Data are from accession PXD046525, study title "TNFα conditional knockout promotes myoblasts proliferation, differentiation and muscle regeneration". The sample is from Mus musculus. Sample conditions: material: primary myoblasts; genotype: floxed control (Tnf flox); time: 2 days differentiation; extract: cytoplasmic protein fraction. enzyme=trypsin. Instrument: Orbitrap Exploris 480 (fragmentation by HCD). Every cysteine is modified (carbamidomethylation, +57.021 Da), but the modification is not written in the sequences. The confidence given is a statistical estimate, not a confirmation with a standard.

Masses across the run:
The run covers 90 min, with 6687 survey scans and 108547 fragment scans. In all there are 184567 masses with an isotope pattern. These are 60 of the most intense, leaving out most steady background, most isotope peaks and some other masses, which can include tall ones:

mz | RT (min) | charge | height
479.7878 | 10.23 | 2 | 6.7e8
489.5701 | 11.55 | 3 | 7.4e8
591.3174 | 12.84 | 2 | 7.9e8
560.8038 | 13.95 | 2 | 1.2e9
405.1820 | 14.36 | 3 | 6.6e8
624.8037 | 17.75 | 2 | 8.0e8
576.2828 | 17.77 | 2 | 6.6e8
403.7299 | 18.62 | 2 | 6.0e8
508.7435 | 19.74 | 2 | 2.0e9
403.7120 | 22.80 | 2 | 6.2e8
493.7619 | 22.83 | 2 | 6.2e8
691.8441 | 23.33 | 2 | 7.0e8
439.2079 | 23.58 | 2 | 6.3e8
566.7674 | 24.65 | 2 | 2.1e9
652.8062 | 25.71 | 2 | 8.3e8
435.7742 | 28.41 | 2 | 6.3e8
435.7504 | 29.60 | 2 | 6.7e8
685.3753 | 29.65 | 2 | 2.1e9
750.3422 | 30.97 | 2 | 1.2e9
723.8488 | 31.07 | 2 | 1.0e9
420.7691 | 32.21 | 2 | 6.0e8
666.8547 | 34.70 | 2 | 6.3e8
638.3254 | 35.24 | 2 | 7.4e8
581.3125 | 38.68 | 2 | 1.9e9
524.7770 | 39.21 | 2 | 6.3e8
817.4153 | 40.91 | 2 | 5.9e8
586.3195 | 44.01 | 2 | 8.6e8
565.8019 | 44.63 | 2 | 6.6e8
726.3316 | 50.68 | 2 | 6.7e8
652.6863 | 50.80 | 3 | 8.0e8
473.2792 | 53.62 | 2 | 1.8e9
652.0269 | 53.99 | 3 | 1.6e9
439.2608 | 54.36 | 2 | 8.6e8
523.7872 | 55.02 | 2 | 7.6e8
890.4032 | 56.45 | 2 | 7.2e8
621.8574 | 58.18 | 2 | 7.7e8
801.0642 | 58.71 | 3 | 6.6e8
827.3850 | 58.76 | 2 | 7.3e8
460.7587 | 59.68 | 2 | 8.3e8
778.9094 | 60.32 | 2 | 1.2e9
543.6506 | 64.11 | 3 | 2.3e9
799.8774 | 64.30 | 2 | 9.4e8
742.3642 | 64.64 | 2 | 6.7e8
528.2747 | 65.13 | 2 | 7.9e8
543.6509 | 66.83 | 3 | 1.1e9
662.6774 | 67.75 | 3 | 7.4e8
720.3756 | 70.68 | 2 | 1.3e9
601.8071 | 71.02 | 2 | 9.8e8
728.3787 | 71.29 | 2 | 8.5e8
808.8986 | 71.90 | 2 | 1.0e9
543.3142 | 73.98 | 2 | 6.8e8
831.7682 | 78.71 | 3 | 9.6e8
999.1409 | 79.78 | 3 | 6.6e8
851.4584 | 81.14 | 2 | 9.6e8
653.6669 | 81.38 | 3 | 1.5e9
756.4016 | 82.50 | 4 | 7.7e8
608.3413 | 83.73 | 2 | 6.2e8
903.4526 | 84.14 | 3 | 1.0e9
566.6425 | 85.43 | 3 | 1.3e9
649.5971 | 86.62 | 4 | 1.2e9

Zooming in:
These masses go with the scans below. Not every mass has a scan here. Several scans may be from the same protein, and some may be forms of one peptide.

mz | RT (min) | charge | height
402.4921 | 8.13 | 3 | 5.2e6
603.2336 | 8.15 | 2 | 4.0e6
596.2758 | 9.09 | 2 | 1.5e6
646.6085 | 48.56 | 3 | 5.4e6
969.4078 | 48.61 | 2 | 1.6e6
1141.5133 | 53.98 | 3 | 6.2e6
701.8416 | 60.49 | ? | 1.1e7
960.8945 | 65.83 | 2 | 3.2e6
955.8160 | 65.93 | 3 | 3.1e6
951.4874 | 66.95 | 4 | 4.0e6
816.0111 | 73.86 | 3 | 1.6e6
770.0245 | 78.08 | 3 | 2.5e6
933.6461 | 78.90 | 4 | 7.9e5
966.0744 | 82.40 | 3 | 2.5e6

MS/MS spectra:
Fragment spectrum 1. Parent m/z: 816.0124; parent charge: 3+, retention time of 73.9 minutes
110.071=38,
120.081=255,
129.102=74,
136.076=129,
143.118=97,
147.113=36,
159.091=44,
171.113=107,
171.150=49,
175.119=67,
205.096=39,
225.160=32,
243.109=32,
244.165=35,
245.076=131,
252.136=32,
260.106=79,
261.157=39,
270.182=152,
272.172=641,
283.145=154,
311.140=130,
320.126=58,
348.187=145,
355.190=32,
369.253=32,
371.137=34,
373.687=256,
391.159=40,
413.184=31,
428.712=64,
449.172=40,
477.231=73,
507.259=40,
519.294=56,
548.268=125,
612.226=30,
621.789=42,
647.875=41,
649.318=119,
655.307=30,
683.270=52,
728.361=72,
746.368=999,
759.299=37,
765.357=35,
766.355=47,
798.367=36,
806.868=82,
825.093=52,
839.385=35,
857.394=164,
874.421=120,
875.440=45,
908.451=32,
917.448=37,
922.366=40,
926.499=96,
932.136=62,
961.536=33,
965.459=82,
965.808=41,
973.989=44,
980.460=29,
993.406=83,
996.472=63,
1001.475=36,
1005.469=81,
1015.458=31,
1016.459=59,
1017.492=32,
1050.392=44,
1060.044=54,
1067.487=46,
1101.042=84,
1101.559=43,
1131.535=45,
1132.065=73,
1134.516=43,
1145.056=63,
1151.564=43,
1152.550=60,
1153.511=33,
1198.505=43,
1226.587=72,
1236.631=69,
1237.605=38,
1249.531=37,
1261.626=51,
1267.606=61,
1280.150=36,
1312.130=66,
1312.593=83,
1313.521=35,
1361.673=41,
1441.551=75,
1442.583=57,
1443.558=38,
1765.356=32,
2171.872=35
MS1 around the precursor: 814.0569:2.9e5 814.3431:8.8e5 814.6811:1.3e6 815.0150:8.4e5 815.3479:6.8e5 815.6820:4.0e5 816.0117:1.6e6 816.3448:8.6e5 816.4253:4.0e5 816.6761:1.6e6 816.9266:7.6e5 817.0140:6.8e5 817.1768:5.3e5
Top hit: FYFN[Deamidated]GEYAGFDEMQPTAESGGK (high)
Ion assignments:
147.113 → y1+
261.157 → y3+
348.187 → y4+
477.231 → y5+
548.268 → y6+
649.318 → y7+
746.368 → y8+
373.687 → y8++
874.421 → y9+
1005.469 → y10+
1134.516 → y11+
1249.531 → y12+
311.140 → b2+
759.299 → b6+
922.366 → b7+
993.406 → b8+
1441.551 → b12+
129.102 → y1-H2O+
728.361 → y8-H2O+
857.394 → y9-NH3+
428.712 → y9-H2O++
283.145 → a2+
205.096 → internal GF
245.076 → internal DE
260.106 → internal MQ
320.126 → internal FN[Deamidated]G
391.159 → internal AGFD
120.081 → imm. F
136.076 → imm. Y

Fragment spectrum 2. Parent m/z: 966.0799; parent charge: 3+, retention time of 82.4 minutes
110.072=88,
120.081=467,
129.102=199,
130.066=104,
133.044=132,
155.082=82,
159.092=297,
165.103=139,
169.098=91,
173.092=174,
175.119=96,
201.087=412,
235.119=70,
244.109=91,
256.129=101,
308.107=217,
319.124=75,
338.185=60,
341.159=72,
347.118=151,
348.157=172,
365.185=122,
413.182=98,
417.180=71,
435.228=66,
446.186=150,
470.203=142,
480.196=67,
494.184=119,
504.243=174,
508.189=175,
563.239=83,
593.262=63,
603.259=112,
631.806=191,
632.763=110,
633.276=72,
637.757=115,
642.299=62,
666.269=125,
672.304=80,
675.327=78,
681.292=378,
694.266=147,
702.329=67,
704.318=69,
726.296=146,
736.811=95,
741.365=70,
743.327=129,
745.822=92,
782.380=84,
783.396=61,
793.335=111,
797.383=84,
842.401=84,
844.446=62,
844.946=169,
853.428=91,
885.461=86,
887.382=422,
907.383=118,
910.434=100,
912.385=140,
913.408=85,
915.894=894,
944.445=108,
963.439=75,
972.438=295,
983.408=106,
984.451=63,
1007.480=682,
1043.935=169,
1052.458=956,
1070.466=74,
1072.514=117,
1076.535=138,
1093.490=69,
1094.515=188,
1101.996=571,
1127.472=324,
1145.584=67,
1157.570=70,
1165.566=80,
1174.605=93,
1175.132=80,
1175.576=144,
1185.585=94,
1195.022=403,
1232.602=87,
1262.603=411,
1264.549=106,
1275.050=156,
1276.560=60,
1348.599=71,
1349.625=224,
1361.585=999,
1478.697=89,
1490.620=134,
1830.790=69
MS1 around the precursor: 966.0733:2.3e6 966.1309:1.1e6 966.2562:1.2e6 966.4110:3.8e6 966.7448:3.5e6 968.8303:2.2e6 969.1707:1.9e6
Top hit: AEFCWVCLGPWEPHGSAWYNCNR (very high)
Ion assignments:
175.119 → y1+
563.239 → y4+
726.296 → y5+
912.385 → y6+
983.408 → y7+
1070.466 → y8+
1127.472 → y9+
1264.549 → y10+
632.763 → y10++
1361.585 → y11+
681.292 → y11++
1490.620 → y12+
745.822 → y12++
887.382 → y14++
1830.790 → y15+
915.894 → y15++
972.438 → y16++
1052.458 → y17++
1101.996 → y18++
1195.022 → y19++
1275.050 → y20++
1348.599 → y21++
201.087 → b2+
348.157 → b3+
508.189 → b4+
694.266 → b5+
793.335 → b6+
736.811 → y12-H2O++
907.383 → y15-NH3++
963.439 → y16-H2O++
1043.935 → y17-NH3++
1093.490 → y18-NH3++
173.092 → a2+
480.196 → a4+
666.269 → a5+
155.082 → internal GP
235.119 → internal PH
308.107 → internal FC
319.124 → internal CW-CO
347.118 → internal CW
413.182 → internal PWE
446.186 → internal CWV
470.203 → internal GPWE
494.184 → internal FCW
704.318 → internal PWEPHG
110.072 → imm. H
120.081 → imm. F
133.044 → imm. C(cam)
159.092 → imm. W

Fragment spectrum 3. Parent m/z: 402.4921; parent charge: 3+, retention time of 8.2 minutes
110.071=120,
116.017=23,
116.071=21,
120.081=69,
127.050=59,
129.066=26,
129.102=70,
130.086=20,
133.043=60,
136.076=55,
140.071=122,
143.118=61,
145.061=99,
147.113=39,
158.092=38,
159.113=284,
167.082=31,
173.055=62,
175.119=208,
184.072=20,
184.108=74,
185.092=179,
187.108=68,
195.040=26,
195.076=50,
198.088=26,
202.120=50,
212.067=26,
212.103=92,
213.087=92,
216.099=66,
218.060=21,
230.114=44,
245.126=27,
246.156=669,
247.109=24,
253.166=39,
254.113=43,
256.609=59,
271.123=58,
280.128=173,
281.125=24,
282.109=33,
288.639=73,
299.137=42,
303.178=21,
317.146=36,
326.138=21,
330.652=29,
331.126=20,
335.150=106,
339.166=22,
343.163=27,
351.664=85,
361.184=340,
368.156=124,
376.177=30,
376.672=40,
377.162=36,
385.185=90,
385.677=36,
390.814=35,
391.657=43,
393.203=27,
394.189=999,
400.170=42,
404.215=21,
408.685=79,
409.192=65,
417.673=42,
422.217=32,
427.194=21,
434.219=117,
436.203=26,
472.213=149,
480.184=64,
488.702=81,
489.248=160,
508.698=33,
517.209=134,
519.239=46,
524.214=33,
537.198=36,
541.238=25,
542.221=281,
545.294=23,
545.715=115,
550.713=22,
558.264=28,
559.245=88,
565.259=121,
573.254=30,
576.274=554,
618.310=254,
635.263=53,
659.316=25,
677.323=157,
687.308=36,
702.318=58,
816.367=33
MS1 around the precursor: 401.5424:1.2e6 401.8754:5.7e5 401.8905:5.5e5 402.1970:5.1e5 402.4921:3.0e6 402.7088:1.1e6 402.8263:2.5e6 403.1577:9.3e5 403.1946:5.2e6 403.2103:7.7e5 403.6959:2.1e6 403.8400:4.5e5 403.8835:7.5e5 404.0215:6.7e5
Top hit: DGGCNHMVCR (very high)
Ion assignments:
175.119 → y1+
335.150 → y2+
434.219 → y3+
565.259 → y4+
702.318 → y5+
351.664 → y5++
816.367 → y6+
408.685 → y6++
488.702 → y7++
326.138 → y7+++
517.209 → y8++
545.715 → y9++
173.055 → b2+
158.092 → y1-NH3+
400.170 → y6-NH3++
480.184 → y7-NH3++
508.698 → y8-NH3++
212.067 → b3-H2O+
145.061 → a2+
110.071 → imm. H
133.043 → imm. C(cam)

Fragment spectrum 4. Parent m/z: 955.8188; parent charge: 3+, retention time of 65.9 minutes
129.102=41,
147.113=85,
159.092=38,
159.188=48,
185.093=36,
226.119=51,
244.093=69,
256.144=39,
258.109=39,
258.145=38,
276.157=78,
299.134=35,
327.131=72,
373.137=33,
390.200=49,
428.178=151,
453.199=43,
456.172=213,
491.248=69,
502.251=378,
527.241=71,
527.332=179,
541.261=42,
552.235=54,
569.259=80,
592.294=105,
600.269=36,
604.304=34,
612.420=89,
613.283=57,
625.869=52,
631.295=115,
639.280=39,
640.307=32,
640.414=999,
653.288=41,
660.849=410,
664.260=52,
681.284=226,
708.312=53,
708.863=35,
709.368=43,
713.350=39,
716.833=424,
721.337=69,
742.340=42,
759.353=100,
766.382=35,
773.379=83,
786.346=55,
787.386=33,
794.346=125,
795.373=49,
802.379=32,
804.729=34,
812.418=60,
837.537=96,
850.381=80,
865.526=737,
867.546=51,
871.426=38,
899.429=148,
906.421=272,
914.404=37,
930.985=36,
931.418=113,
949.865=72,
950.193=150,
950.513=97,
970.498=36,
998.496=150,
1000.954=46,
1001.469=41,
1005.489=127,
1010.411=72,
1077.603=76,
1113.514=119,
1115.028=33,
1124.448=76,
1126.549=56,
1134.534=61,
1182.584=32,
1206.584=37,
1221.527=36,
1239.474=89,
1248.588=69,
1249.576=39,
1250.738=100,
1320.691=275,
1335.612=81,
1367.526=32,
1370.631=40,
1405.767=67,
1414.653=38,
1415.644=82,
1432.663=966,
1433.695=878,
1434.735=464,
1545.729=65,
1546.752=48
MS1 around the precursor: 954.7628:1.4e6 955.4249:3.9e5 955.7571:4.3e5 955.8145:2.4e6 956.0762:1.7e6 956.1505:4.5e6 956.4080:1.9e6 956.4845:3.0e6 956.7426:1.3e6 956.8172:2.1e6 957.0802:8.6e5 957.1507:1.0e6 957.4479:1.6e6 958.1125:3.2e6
Top hit: RVSAILPGAPDNELPSNEVFQEPEEK (very high)
Ion assignments:
147.113 → y1+
276.157 → y2+
502.251 → y4+
631.295 → y5+
759.353 → y6+
906.421 → y7+
1005.489 → y8+
1134.534 → y9+
1248.588 → y10+
1335.612 → y11+
1432.663 → y12+
716.833 → y12++
1545.729 → y13+
773.379 → y13++
1000.954 → y17++
1113.514 → y20++
527.332 → b5+
640.414 → b6+
865.526 → b9+
1077.603 → b11+
1320.691 → b13+
660.849 → b13++
930.985 → b18++
1182.584 → b22++
129.102 → y1-H2O+
258.145 → y2-H2O+
613.283 → y5-H2O+
1414.653 → y12-H2O+
1415.644 → y12-NH3+
612.420 → a6+
837.537 → a9+
185.093 → internal PS
226.119 → internal PGA
244.093 → internal NE
258.109 → internal QE
299.134 → internal PSN
327.131 → internal PDN
428.178 → internal PSNE
456.172 → internal PDNE
569.259 → internal PDNEL
Probably co-isolated: WPPEEFLVQEDEQDNCEETTNEK (3+, m/z 956.07): y3+ 390.200, y4+ 491.248, y5+ 592.294, b5+ 639.280, y6+ 721.337, b6+ 786.346, y7+ 850.381, b7+ 899.429, b8+ 998.496, y8+ 1010.411, y9+ 1124.448, y10+ 1239.474, b11+ 1370.631

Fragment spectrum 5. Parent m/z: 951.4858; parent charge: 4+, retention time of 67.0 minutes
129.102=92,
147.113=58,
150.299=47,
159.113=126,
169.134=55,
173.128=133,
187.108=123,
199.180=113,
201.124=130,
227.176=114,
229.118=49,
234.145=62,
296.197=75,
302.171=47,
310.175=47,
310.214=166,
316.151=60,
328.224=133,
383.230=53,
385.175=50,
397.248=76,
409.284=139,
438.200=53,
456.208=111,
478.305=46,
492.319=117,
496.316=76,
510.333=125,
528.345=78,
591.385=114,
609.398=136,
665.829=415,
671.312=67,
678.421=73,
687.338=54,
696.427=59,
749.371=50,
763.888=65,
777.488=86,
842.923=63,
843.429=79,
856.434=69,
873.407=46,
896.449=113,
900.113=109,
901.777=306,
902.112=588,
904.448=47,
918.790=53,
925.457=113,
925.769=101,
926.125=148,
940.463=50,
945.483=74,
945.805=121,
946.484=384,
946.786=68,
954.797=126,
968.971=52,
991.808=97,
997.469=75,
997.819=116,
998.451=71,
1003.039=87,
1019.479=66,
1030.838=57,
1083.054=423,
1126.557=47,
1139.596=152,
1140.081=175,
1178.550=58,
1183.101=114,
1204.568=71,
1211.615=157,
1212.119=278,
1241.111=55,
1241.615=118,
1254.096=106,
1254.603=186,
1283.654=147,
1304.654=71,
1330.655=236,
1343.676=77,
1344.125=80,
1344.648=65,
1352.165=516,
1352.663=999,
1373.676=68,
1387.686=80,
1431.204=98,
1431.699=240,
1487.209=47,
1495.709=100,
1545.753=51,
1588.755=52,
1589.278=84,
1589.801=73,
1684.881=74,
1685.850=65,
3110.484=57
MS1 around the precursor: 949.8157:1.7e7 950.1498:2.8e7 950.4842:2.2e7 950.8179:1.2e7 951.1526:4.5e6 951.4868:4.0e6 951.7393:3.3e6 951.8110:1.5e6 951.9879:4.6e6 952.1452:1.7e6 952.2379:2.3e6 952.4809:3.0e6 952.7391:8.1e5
Top hit: LLTVTVSVESAPVVENDIHN[Deamidated]GTPVPQENIKEEESK (high)
Ion assignments:
147.113 → y1+
234.145 → y2+
749.371 → y6+
1330.655 → y11+
665.829 → y11++
763.888 → y13++
842.923 → y15++
968.971 → y17++
1204.568 → y21++
1254.096 → y22++
1352.165 → y24++
901.777 → y24+++
1387.686 → y25++
925.457 → y25+++
1431.204 → y26++
1495.709 → y27++
997.469 → y27+++
1588.755 → y29++
227.176 → b2+
328.224 → b3+
528.345 → b5+
129.102 → y1-H2O+
1487.209 → y27-NH3++
310.214 → b3-H2O+
409.284 → b4-H2O+
510.333 → b5-H2O+
609.398 → b6-H2O+
696.427 → b7-H2O+
199.180 → a2+
296.197 → internal PVV
302.171 → internal TVT
316.151 → internal SVE
385.175 → internal ESAP
843.429 → y15++ isotope
902.112 → y24+++ isotope
1254.603 → y22++ isotope
1352.663 → y24++ isotope
1431.699 → y26++ isotope

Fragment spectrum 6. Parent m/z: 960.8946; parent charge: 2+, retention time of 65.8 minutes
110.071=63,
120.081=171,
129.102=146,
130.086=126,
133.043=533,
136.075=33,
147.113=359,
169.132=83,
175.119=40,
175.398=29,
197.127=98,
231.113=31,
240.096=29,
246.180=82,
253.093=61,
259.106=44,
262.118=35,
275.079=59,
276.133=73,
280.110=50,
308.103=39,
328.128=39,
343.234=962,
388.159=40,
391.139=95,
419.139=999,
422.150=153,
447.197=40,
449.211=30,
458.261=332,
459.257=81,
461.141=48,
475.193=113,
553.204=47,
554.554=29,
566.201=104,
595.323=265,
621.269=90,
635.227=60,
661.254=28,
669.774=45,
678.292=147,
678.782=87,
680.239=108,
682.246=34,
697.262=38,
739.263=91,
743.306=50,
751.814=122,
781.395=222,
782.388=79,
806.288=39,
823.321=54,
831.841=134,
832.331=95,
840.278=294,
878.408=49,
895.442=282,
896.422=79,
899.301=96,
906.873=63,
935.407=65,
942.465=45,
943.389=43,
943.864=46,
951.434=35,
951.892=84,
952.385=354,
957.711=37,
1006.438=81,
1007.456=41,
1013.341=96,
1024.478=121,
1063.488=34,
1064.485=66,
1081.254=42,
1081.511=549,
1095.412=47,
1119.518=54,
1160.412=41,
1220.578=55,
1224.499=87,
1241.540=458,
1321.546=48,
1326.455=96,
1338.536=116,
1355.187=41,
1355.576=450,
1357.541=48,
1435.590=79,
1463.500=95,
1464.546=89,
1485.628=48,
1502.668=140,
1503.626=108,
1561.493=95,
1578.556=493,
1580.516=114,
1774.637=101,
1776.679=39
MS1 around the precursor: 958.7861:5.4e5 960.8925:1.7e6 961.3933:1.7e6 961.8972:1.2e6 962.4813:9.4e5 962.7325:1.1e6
Top hit: [Gln->pyro-Glu]-QFCFNCGENWHDPVK (very high)
Ion assignments:
147.113 → y1+
246.180 → y2+
343.234 → y3+
458.261 → y4+
595.323 → y5+
781.395 → y6+
895.442 → y7+
1024.478 → y8+
1081.511 → y9+
1241.540 → y10+
621.269 → y10++
1355.576 → y11+
678.292 → y11++
1502.668 → y12+
751.814 → y12++
831.841 → y13++
259.106 → b2+
419.139 → b3+
566.201 → b4+
680.239 → b5+
840.278 → b6+
1326.455 → b10+
1463.500 → b11+
1578.556 → b12+
129.102 → y1-H2O+
130.086 → y1-NH3+
878.408 → y7-NH3+
1007.456 → y8-NH3+
1063.488 → y9-H2O+
1064.485 → y9-NH3+
1224.499 → y10-NH3+
1338.536 → y11-NH3+
669.774 → y11-NH3++
1485.628 → y12-NH3+
743.306 → y12-NH3++
823.321 → y13-NH3++
231.113 → a2+
391.139 → a3+
951.892 → precursor-H2O++
952.385 → precursor-NH3++
169.132 → internal PV-CO
197.127 → internal PV
253.093 → internal HD
262.118 → internal FN
275.079 → internal NC
280.110 → internal FC-CO
308.103 → internal FC
422.150 → internal CFN
449.211 → internal HDPV
461.141 → internal NCGE
110.071 → imm. H
120.081 → imm. F
133.043 → imm. C(cam)

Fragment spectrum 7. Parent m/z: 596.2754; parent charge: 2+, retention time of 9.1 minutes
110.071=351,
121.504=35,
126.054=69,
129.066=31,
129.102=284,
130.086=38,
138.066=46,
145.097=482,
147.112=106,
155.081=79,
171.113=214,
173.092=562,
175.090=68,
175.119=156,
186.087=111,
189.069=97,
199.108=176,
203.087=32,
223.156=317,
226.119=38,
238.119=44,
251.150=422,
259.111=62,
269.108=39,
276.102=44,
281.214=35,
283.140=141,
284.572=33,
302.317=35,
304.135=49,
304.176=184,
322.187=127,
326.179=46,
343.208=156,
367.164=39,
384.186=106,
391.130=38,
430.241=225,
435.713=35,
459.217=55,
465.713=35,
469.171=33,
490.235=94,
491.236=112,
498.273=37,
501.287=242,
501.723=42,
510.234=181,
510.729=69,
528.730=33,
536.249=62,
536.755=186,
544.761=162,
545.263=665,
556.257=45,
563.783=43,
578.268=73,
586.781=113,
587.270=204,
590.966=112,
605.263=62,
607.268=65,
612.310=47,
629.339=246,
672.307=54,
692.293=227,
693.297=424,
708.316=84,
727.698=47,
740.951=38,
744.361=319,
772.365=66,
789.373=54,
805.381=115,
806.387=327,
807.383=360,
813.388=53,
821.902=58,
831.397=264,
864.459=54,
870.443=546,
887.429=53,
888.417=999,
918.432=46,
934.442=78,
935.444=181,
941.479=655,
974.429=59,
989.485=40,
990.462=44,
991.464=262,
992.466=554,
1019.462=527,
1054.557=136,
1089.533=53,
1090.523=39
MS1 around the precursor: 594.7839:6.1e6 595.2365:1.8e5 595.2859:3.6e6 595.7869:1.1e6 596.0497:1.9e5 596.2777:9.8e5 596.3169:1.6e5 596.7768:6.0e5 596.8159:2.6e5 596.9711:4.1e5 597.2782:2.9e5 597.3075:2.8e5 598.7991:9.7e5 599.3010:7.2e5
Top hit: TAMGSN[Deamidated]QASPAR (very high)
Ion assignments:
175.119 → y1+
343.208 → y3+
430.241 → y4+
629.339 → y6+
744.361 → y7+
831.397 → y8+
888.417 → y9+
1019.462 → y10+
510.234 → y10++
173.092 → b2+
304.135 → b3+
326.179 → y3-NH3+
612.310 → y6-NH3+
813.388 → y8-H2O+
435.713 → y9-H2O++
501.723 → y10-NH3++
536.755 → y11-H2O++
155.081 → b2-H2O+
145.097 → a2+
587.270 → precursor-H2O++
276.102 → internal MGS
384.186 → internal QASP
391.130 → internal MGSN[Deamidated]

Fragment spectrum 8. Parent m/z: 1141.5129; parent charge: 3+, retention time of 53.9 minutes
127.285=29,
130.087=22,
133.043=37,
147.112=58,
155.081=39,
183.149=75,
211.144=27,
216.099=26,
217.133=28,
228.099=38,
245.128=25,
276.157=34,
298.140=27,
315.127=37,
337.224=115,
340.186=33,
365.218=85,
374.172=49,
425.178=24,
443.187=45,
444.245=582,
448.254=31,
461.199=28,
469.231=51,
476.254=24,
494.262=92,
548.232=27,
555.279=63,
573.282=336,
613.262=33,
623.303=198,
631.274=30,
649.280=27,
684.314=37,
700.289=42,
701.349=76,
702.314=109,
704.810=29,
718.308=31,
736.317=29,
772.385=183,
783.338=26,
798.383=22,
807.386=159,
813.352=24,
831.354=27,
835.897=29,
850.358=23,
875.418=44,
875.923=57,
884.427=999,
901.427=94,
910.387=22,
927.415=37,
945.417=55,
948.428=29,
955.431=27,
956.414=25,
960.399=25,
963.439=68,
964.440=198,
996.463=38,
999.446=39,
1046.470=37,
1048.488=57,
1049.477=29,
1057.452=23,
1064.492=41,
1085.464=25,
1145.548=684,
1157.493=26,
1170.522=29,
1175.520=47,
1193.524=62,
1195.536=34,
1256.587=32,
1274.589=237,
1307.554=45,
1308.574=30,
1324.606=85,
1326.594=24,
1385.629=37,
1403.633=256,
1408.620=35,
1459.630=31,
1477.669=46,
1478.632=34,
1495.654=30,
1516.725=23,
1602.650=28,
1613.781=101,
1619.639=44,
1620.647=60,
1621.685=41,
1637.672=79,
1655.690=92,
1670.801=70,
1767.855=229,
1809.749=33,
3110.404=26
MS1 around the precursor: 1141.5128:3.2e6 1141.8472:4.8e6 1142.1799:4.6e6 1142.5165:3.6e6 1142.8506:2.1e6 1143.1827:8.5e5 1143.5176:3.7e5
Top hit: GSTSQSTSGGLTENTSCPGPIEEPFEAQEPAEK (very high)
Ion assignments:
147.112 → y1+
276.157 → y2+
444.245 → y4+
573.282 → y5+
701.349 → y6+
772.385 → y7+
901.427 → y8+
1048.488 → y9+
1145.548 → y10+
1274.589 → y11+
1403.633 → y12+
702.314 → y12++
1516.725 → y13+
1613.781 → y14+
807.386 → y14++
1670.801 → y15+
835.897 → y15++
1767.855 → y16+
884.427 → y16++
964.440 → y17++
461.199 → b5+
548.232 → b6+
649.280 → b7+
736.317 → b8+
850.358 → b10+
963.439 → b11+
1064.492 → b12+
1193.524 → b13+
1307.554 → b14+
1408.620 → b15+
1495.654 → b16+
1655.690 → b17+
1809.749 → b19+
130.087 → y1-NH3+
555.279 → y5-H2O+
684.314 → y6-NH3+
1256.587 → y11-H2O+
1385.629 → y12-H2O+
798.383 → y14-H2O++
875.418 → y16-H2O++
875.923 → y16-NH3++
955.431 → y17-H2O++
999.446 → y18-NH3++
1049.477 → y19-H2O++
228.099 → b3-H2O+
315.127 → b4-H2O+
443.187 → b5-H2O+
631.274 → b7-H2O+
718.308 → b8-H2O+
945.417 → b11-H2O+
1046.470 → b12-H2O+
1175.520 → b13-H2O+
1477.669 → b16-H2O+
1478.632 → b16-NH3+
1637.672 → b17-H2O+
155.081 → internal PG
183.149 → internal PI-CO
211.144 → internal PI
216.099 → internal SQ
217.133 → internal PF-CO
245.128 → internal PF
298.140 → internal EPA
340.186 → internal PIE
365.218 → internal PGPI
374.172 → internal EPF
469.231 → internal PIEE
494.262 → internal PGPIE
623.303 → internal PGPIEE
133.043 → imm. C(cam)

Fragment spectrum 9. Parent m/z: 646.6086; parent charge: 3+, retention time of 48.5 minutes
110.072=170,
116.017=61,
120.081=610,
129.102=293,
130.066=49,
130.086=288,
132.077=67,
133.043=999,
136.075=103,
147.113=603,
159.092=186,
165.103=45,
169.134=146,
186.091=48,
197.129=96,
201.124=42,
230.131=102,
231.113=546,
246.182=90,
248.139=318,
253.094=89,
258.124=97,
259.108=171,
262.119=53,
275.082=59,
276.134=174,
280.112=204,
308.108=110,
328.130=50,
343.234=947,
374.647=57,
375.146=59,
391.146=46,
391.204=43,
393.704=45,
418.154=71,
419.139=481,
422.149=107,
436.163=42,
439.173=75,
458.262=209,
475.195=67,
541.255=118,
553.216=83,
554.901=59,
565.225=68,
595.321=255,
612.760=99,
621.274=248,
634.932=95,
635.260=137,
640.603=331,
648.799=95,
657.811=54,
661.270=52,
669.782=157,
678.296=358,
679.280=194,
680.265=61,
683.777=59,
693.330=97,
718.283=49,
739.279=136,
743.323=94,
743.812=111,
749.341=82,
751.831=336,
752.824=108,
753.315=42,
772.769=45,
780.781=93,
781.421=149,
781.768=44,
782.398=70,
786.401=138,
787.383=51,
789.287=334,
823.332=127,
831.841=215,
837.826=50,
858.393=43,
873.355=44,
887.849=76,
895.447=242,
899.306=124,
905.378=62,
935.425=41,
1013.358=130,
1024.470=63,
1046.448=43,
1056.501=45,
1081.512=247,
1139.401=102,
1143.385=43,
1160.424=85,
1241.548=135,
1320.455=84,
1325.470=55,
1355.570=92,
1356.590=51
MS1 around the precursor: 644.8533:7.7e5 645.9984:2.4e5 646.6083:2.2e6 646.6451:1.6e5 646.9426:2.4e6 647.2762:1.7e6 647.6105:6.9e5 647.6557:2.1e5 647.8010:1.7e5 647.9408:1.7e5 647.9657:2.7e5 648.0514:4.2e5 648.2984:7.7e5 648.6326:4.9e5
Relative to scan 6, the neutral mass is about 17.03 Da heavier. Shared peaks include that scan's y8+, y9+, y10+, y10++, y11+, y11++, y12++ and y13++. Shifted by that mass: that scan's b2+ to 276.134, b3+ to 436.163.
Top hit: QFCFNCGENWHDPVK (very high)
Ion assignments:
147.113 → y1+
246.182 → y2+
343.234 → y3+
458.262 → y4+
595.321 → y5+
391.204 → y6++
895.447 → y7+
1024.470 → y8+
1081.512 → y9+
541.255 → y9++
1241.548 → y10+
621.274 → y10++
1355.570 → y11+
678.296 → y11++
751.831 → y12++
831.841 → y13++
554.901 → y13+++
905.378 → y14++
276.134 → b2+
436.163 → b3+
129.102 → y1-H2O+
130.086 → y1-NH3+
612.760 → y10-NH3++
669.782 → y11-NH3++
743.323 → y12-NH3++
823.332 → y13-NH3++
258.124 → b2-H2O+
259.108 → b2-NH3+
418.154 → b3-H2O+
419.139 → b3-NH3+
565.225 → b4-H2O+
1139.401 → b9-H2O+
1325.470 → b10-H2O+
789.287 → b12-H2O++
837.826 → b13-H2O++
887.849 → b14-NH3++
248.139 → a2+
640.603 → precursor-H2O+++
169.134 → internal PV-CO
197.129 → internal PV
253.094 → internal HD
262.119 → internal FN
275.082 → internal NC
280.112 → internal FC-CO
308.108 → internal FC
422.149 → internal CFN
439.173 → internal WHD
553.216 → internal NWHD
110.072 → imm. H
120.081 → imm. F
133.043 → imm. C(cam)
159.092 → imm. W

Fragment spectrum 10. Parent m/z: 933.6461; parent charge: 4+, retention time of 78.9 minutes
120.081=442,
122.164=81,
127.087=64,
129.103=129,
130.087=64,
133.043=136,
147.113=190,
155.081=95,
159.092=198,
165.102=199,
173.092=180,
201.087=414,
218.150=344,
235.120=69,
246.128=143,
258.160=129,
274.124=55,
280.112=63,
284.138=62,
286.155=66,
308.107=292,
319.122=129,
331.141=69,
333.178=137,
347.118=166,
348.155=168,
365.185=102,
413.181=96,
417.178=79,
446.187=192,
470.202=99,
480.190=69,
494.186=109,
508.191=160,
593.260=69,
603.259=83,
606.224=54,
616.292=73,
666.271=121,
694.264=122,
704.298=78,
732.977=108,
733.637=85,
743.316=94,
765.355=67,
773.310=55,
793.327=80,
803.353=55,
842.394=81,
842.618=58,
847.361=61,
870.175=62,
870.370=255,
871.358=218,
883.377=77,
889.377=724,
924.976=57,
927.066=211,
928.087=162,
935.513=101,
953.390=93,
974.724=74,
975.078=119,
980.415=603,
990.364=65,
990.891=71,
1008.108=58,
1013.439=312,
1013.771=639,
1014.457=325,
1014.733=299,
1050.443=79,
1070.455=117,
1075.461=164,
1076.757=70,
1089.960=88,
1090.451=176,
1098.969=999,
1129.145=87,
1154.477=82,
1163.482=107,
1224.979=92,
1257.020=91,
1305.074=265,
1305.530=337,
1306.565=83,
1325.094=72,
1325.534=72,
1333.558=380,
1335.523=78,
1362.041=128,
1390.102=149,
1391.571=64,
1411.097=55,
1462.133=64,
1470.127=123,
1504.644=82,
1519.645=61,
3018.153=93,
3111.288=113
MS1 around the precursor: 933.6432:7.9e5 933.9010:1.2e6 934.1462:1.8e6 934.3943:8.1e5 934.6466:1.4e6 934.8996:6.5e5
Against scan 2, this peptide measures about 835.34 Da heavier. Recurring here: scan 2's b2+, b3+, b4+, b5+ and b6+. Moved by the same mass, divided by the ion's charge: that scan's y10++ to 1050.443 (y17++ here), y11++ to 1098.969 (y18++ here), y12++ to 1163.482 (y19++ here), y15++ to 1333.558 (y22++ here), y16++ to 1390.102 (y23++ here).
Top hit: AEFCWVCLGPWEPHGSAWYNCNRYNEDDAK (very high)
Ion assignments:
147.113 → y1+
218.150 → y2+
333.178 → y3+
953.390 → y15++
1050.443 → y17++
1098.969 → y18++
732.977 → y18+++
1163.482 → y19++
870.370 → y21+++
1333.558 → y22++
889.377 → y22+++
1390.102 → y23++
927.066 → y23+++
1470.127 → y24++
980.415 → y24+++
1519.645 → y25++
1013.439 → y25+++
1075.461 → y26+++
201.087 → b2+
348.155 → b3+
508.191 → b4+
694.264 → b5+
793.327 → b6+
129.103 → y1-H2O+
130.087 → y1-NH3+
1089.960 → y18-H2O++
1090.451 → y18-NH3++
1154.477 → y19-H2O++
173.092 → a2+
480.190 → a4+
666.271 → a5+
127.087 → internal GP-CO
155.081 → internal GP
235.120 → internal PH
246.128 → internal CL-CO
258.160 → internal WV-CO
274.124 → internal CL
280.112 → internal FC-CO
284.138 → internal PW
286.155 → internal WV
308.107 → internal FC
319.122 → internal CW-CO
331.141 → internal CLG
347.118 → internal CW
413.181 → internal PWE
446.187 → internal CWV
470.202 → internal GPWE
494.186 → internal FCW
120.081 → imm. F
133.043 → imm. C(cam)
159.092 → imm. W
1013.771 → y25+++ isotope

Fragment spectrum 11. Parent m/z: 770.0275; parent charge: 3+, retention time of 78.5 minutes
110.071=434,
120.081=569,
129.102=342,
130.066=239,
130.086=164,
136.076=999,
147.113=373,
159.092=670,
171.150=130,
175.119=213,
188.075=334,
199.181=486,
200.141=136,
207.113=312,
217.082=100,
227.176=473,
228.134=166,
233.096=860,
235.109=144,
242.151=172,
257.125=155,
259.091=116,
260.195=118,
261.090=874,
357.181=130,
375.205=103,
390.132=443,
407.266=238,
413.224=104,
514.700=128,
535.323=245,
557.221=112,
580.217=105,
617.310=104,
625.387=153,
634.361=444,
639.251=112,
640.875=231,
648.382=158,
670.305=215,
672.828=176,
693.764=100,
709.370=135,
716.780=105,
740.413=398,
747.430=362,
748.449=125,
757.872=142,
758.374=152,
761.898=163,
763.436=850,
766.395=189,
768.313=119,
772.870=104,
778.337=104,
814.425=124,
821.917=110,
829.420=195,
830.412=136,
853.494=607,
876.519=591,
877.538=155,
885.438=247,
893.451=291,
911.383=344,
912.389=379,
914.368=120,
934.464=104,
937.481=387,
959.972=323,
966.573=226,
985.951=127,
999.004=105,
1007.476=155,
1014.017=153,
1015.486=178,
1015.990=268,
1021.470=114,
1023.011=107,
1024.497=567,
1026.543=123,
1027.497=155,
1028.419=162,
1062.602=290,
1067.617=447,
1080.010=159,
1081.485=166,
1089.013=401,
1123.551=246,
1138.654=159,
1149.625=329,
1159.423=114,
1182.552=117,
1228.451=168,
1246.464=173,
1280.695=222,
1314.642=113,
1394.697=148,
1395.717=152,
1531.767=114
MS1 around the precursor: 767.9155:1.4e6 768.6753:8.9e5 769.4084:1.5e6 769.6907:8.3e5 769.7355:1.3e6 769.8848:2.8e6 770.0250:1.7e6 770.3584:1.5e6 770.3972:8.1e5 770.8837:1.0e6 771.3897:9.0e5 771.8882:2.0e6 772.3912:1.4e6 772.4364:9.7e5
Top hit: MEEMQQHNMSWIEVQFLK (very high)
Ion assignments:
147.113 → y1+
260.195 → y2+
407.266 → y3+
535.323 → y4+
763.436 → y6+
876.519 → y7+
1062.602 → y8+
1149.625 → y9+
1280.695 → y10+
1394.697 → y11+
1531.767 → y12+
766.395 → y12++
830.412 → y13++
959.972 → y15++
1024.497 → y16++
1089.013 → y17++
261.090 → b2+
390.132 → b3+
914.368 → b7+
514.700 → b8++
1159.423 → b9+
580.217 → b9++
1246.464 → b10+
716.780 → b11++
1081.485 → b17++
129.102 → y1-H2O+
130.086 → y1-NH3+
757.872 → y12-NH3++
821.917 → y13-NH3++
885.438 → y14-H2O++
1015.486 → y16-H2O++
1015.990 → y16-NH3++
1080.010 → y17-H2O++
1228.451 → b10-H2O+
233.096 → a2+
200.141 → internal VQ-CO
228.134 → internal VQ
257.125 → internal QQ
259.091 → internal EE
375.205 → internal VQF
110.071 → imm. H
120.081 → imm. F
159.092 → imm. W
758.374 → y12-NH3++ isotope

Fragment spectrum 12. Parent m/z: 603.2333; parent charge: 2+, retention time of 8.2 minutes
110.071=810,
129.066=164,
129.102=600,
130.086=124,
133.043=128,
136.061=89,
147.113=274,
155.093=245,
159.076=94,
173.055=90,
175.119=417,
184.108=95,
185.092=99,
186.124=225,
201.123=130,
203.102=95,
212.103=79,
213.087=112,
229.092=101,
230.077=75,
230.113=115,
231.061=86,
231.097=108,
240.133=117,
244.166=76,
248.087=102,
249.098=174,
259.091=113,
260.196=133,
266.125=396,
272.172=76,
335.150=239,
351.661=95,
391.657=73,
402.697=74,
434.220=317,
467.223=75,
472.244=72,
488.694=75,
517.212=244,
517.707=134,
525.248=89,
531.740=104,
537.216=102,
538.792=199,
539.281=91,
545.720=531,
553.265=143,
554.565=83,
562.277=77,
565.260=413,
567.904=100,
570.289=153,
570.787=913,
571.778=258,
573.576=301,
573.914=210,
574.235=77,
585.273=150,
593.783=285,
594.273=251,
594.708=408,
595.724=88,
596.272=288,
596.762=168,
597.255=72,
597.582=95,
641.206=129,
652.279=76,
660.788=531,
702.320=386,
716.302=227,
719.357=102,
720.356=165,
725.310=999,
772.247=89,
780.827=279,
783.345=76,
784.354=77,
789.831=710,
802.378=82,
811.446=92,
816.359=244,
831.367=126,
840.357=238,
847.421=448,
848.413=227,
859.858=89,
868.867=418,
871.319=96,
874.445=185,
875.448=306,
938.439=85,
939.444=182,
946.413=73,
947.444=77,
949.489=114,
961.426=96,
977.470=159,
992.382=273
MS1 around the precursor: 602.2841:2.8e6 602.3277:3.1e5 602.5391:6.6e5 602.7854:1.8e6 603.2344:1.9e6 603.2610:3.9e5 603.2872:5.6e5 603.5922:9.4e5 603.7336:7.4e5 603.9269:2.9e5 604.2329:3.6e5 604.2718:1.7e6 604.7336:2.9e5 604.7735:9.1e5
Same neutral mass as scan 3, at another charge and at about the same time. The peaks in common include that scan's y3+, y4+, y5+, y5++, y6+, y7++, y8++ and y9++.
Top hit: DGGCNHMVCR (very high)
Ion assignments:
175.119 → y1+
335.150 → y2+
434.220 → y3+
565.260 → y4+
702.320 → y5+
351.661 → y5++
816.359 → y6+
488.694 → y7++
517.212 → y8++
545.720 → y9++
173.055 → b2+
230.077 → b3+
641.206 → b6+
772.247 → b7+
871.319 → b8+
537.216 → y9-NH3++
110.071 → imm. H
133.043 → imm. C(cam)

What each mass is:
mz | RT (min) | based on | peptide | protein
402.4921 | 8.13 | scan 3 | DGGCNHMVCR | Arih1
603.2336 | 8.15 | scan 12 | DGGCNHMVCR | Arih1
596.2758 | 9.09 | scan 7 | TAMGSN[Deamidated]QASPAR | Niban1
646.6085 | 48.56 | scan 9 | QFCFNCGENWHDPVK | Arih1
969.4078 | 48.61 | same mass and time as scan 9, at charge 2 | QFCFNCGENWHDPVK | Arih1
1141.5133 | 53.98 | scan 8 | GSTSQSTSGGLTENTSCPGPIEEPFEAQEPAEK | Niban1
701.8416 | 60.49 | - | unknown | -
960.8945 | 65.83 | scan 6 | [Gln->pyro-Glu]-QFCFNCGENWHDPVK | Arih1
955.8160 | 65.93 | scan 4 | RVSAILPGAPDNELPSNEVFQEPEEK | Niban1
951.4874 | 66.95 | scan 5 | LLTVTVSVESAPVVENDIHN[Deamidated]GTPVPQENIKEEESK | Niban1
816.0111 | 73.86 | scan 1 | FYFN[Deamidated]GEYAGFDEMQPTAESGGK | Psph
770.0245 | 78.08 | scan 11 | MEEMQQHNMSWIEVQFLK | Arih1
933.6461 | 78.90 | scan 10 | AEFCWVCLGPWEPHGSAWYNCNRYNEDDAK | Arih1
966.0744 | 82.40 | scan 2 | AEFCWVCLGPWEPHGSAWYNCNR | Arih1

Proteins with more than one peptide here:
- Scans 2, 3, 6, 9, 10, 11 and 12: 5 peptides of E3 ubiquitin-protein ligase ARIH1 (Arih1, Q9Z1K5). These scans cover residues 300-314, 352-361, 367-396 and 440-457 of its 555 residues.
- Scans 4, 5, 7 and 8: 4 peptides of Protein Niban 1 (Niban1, Q3UW53). These scans cover residues 587-624, 706-740 and 786-818 of its 926 residues.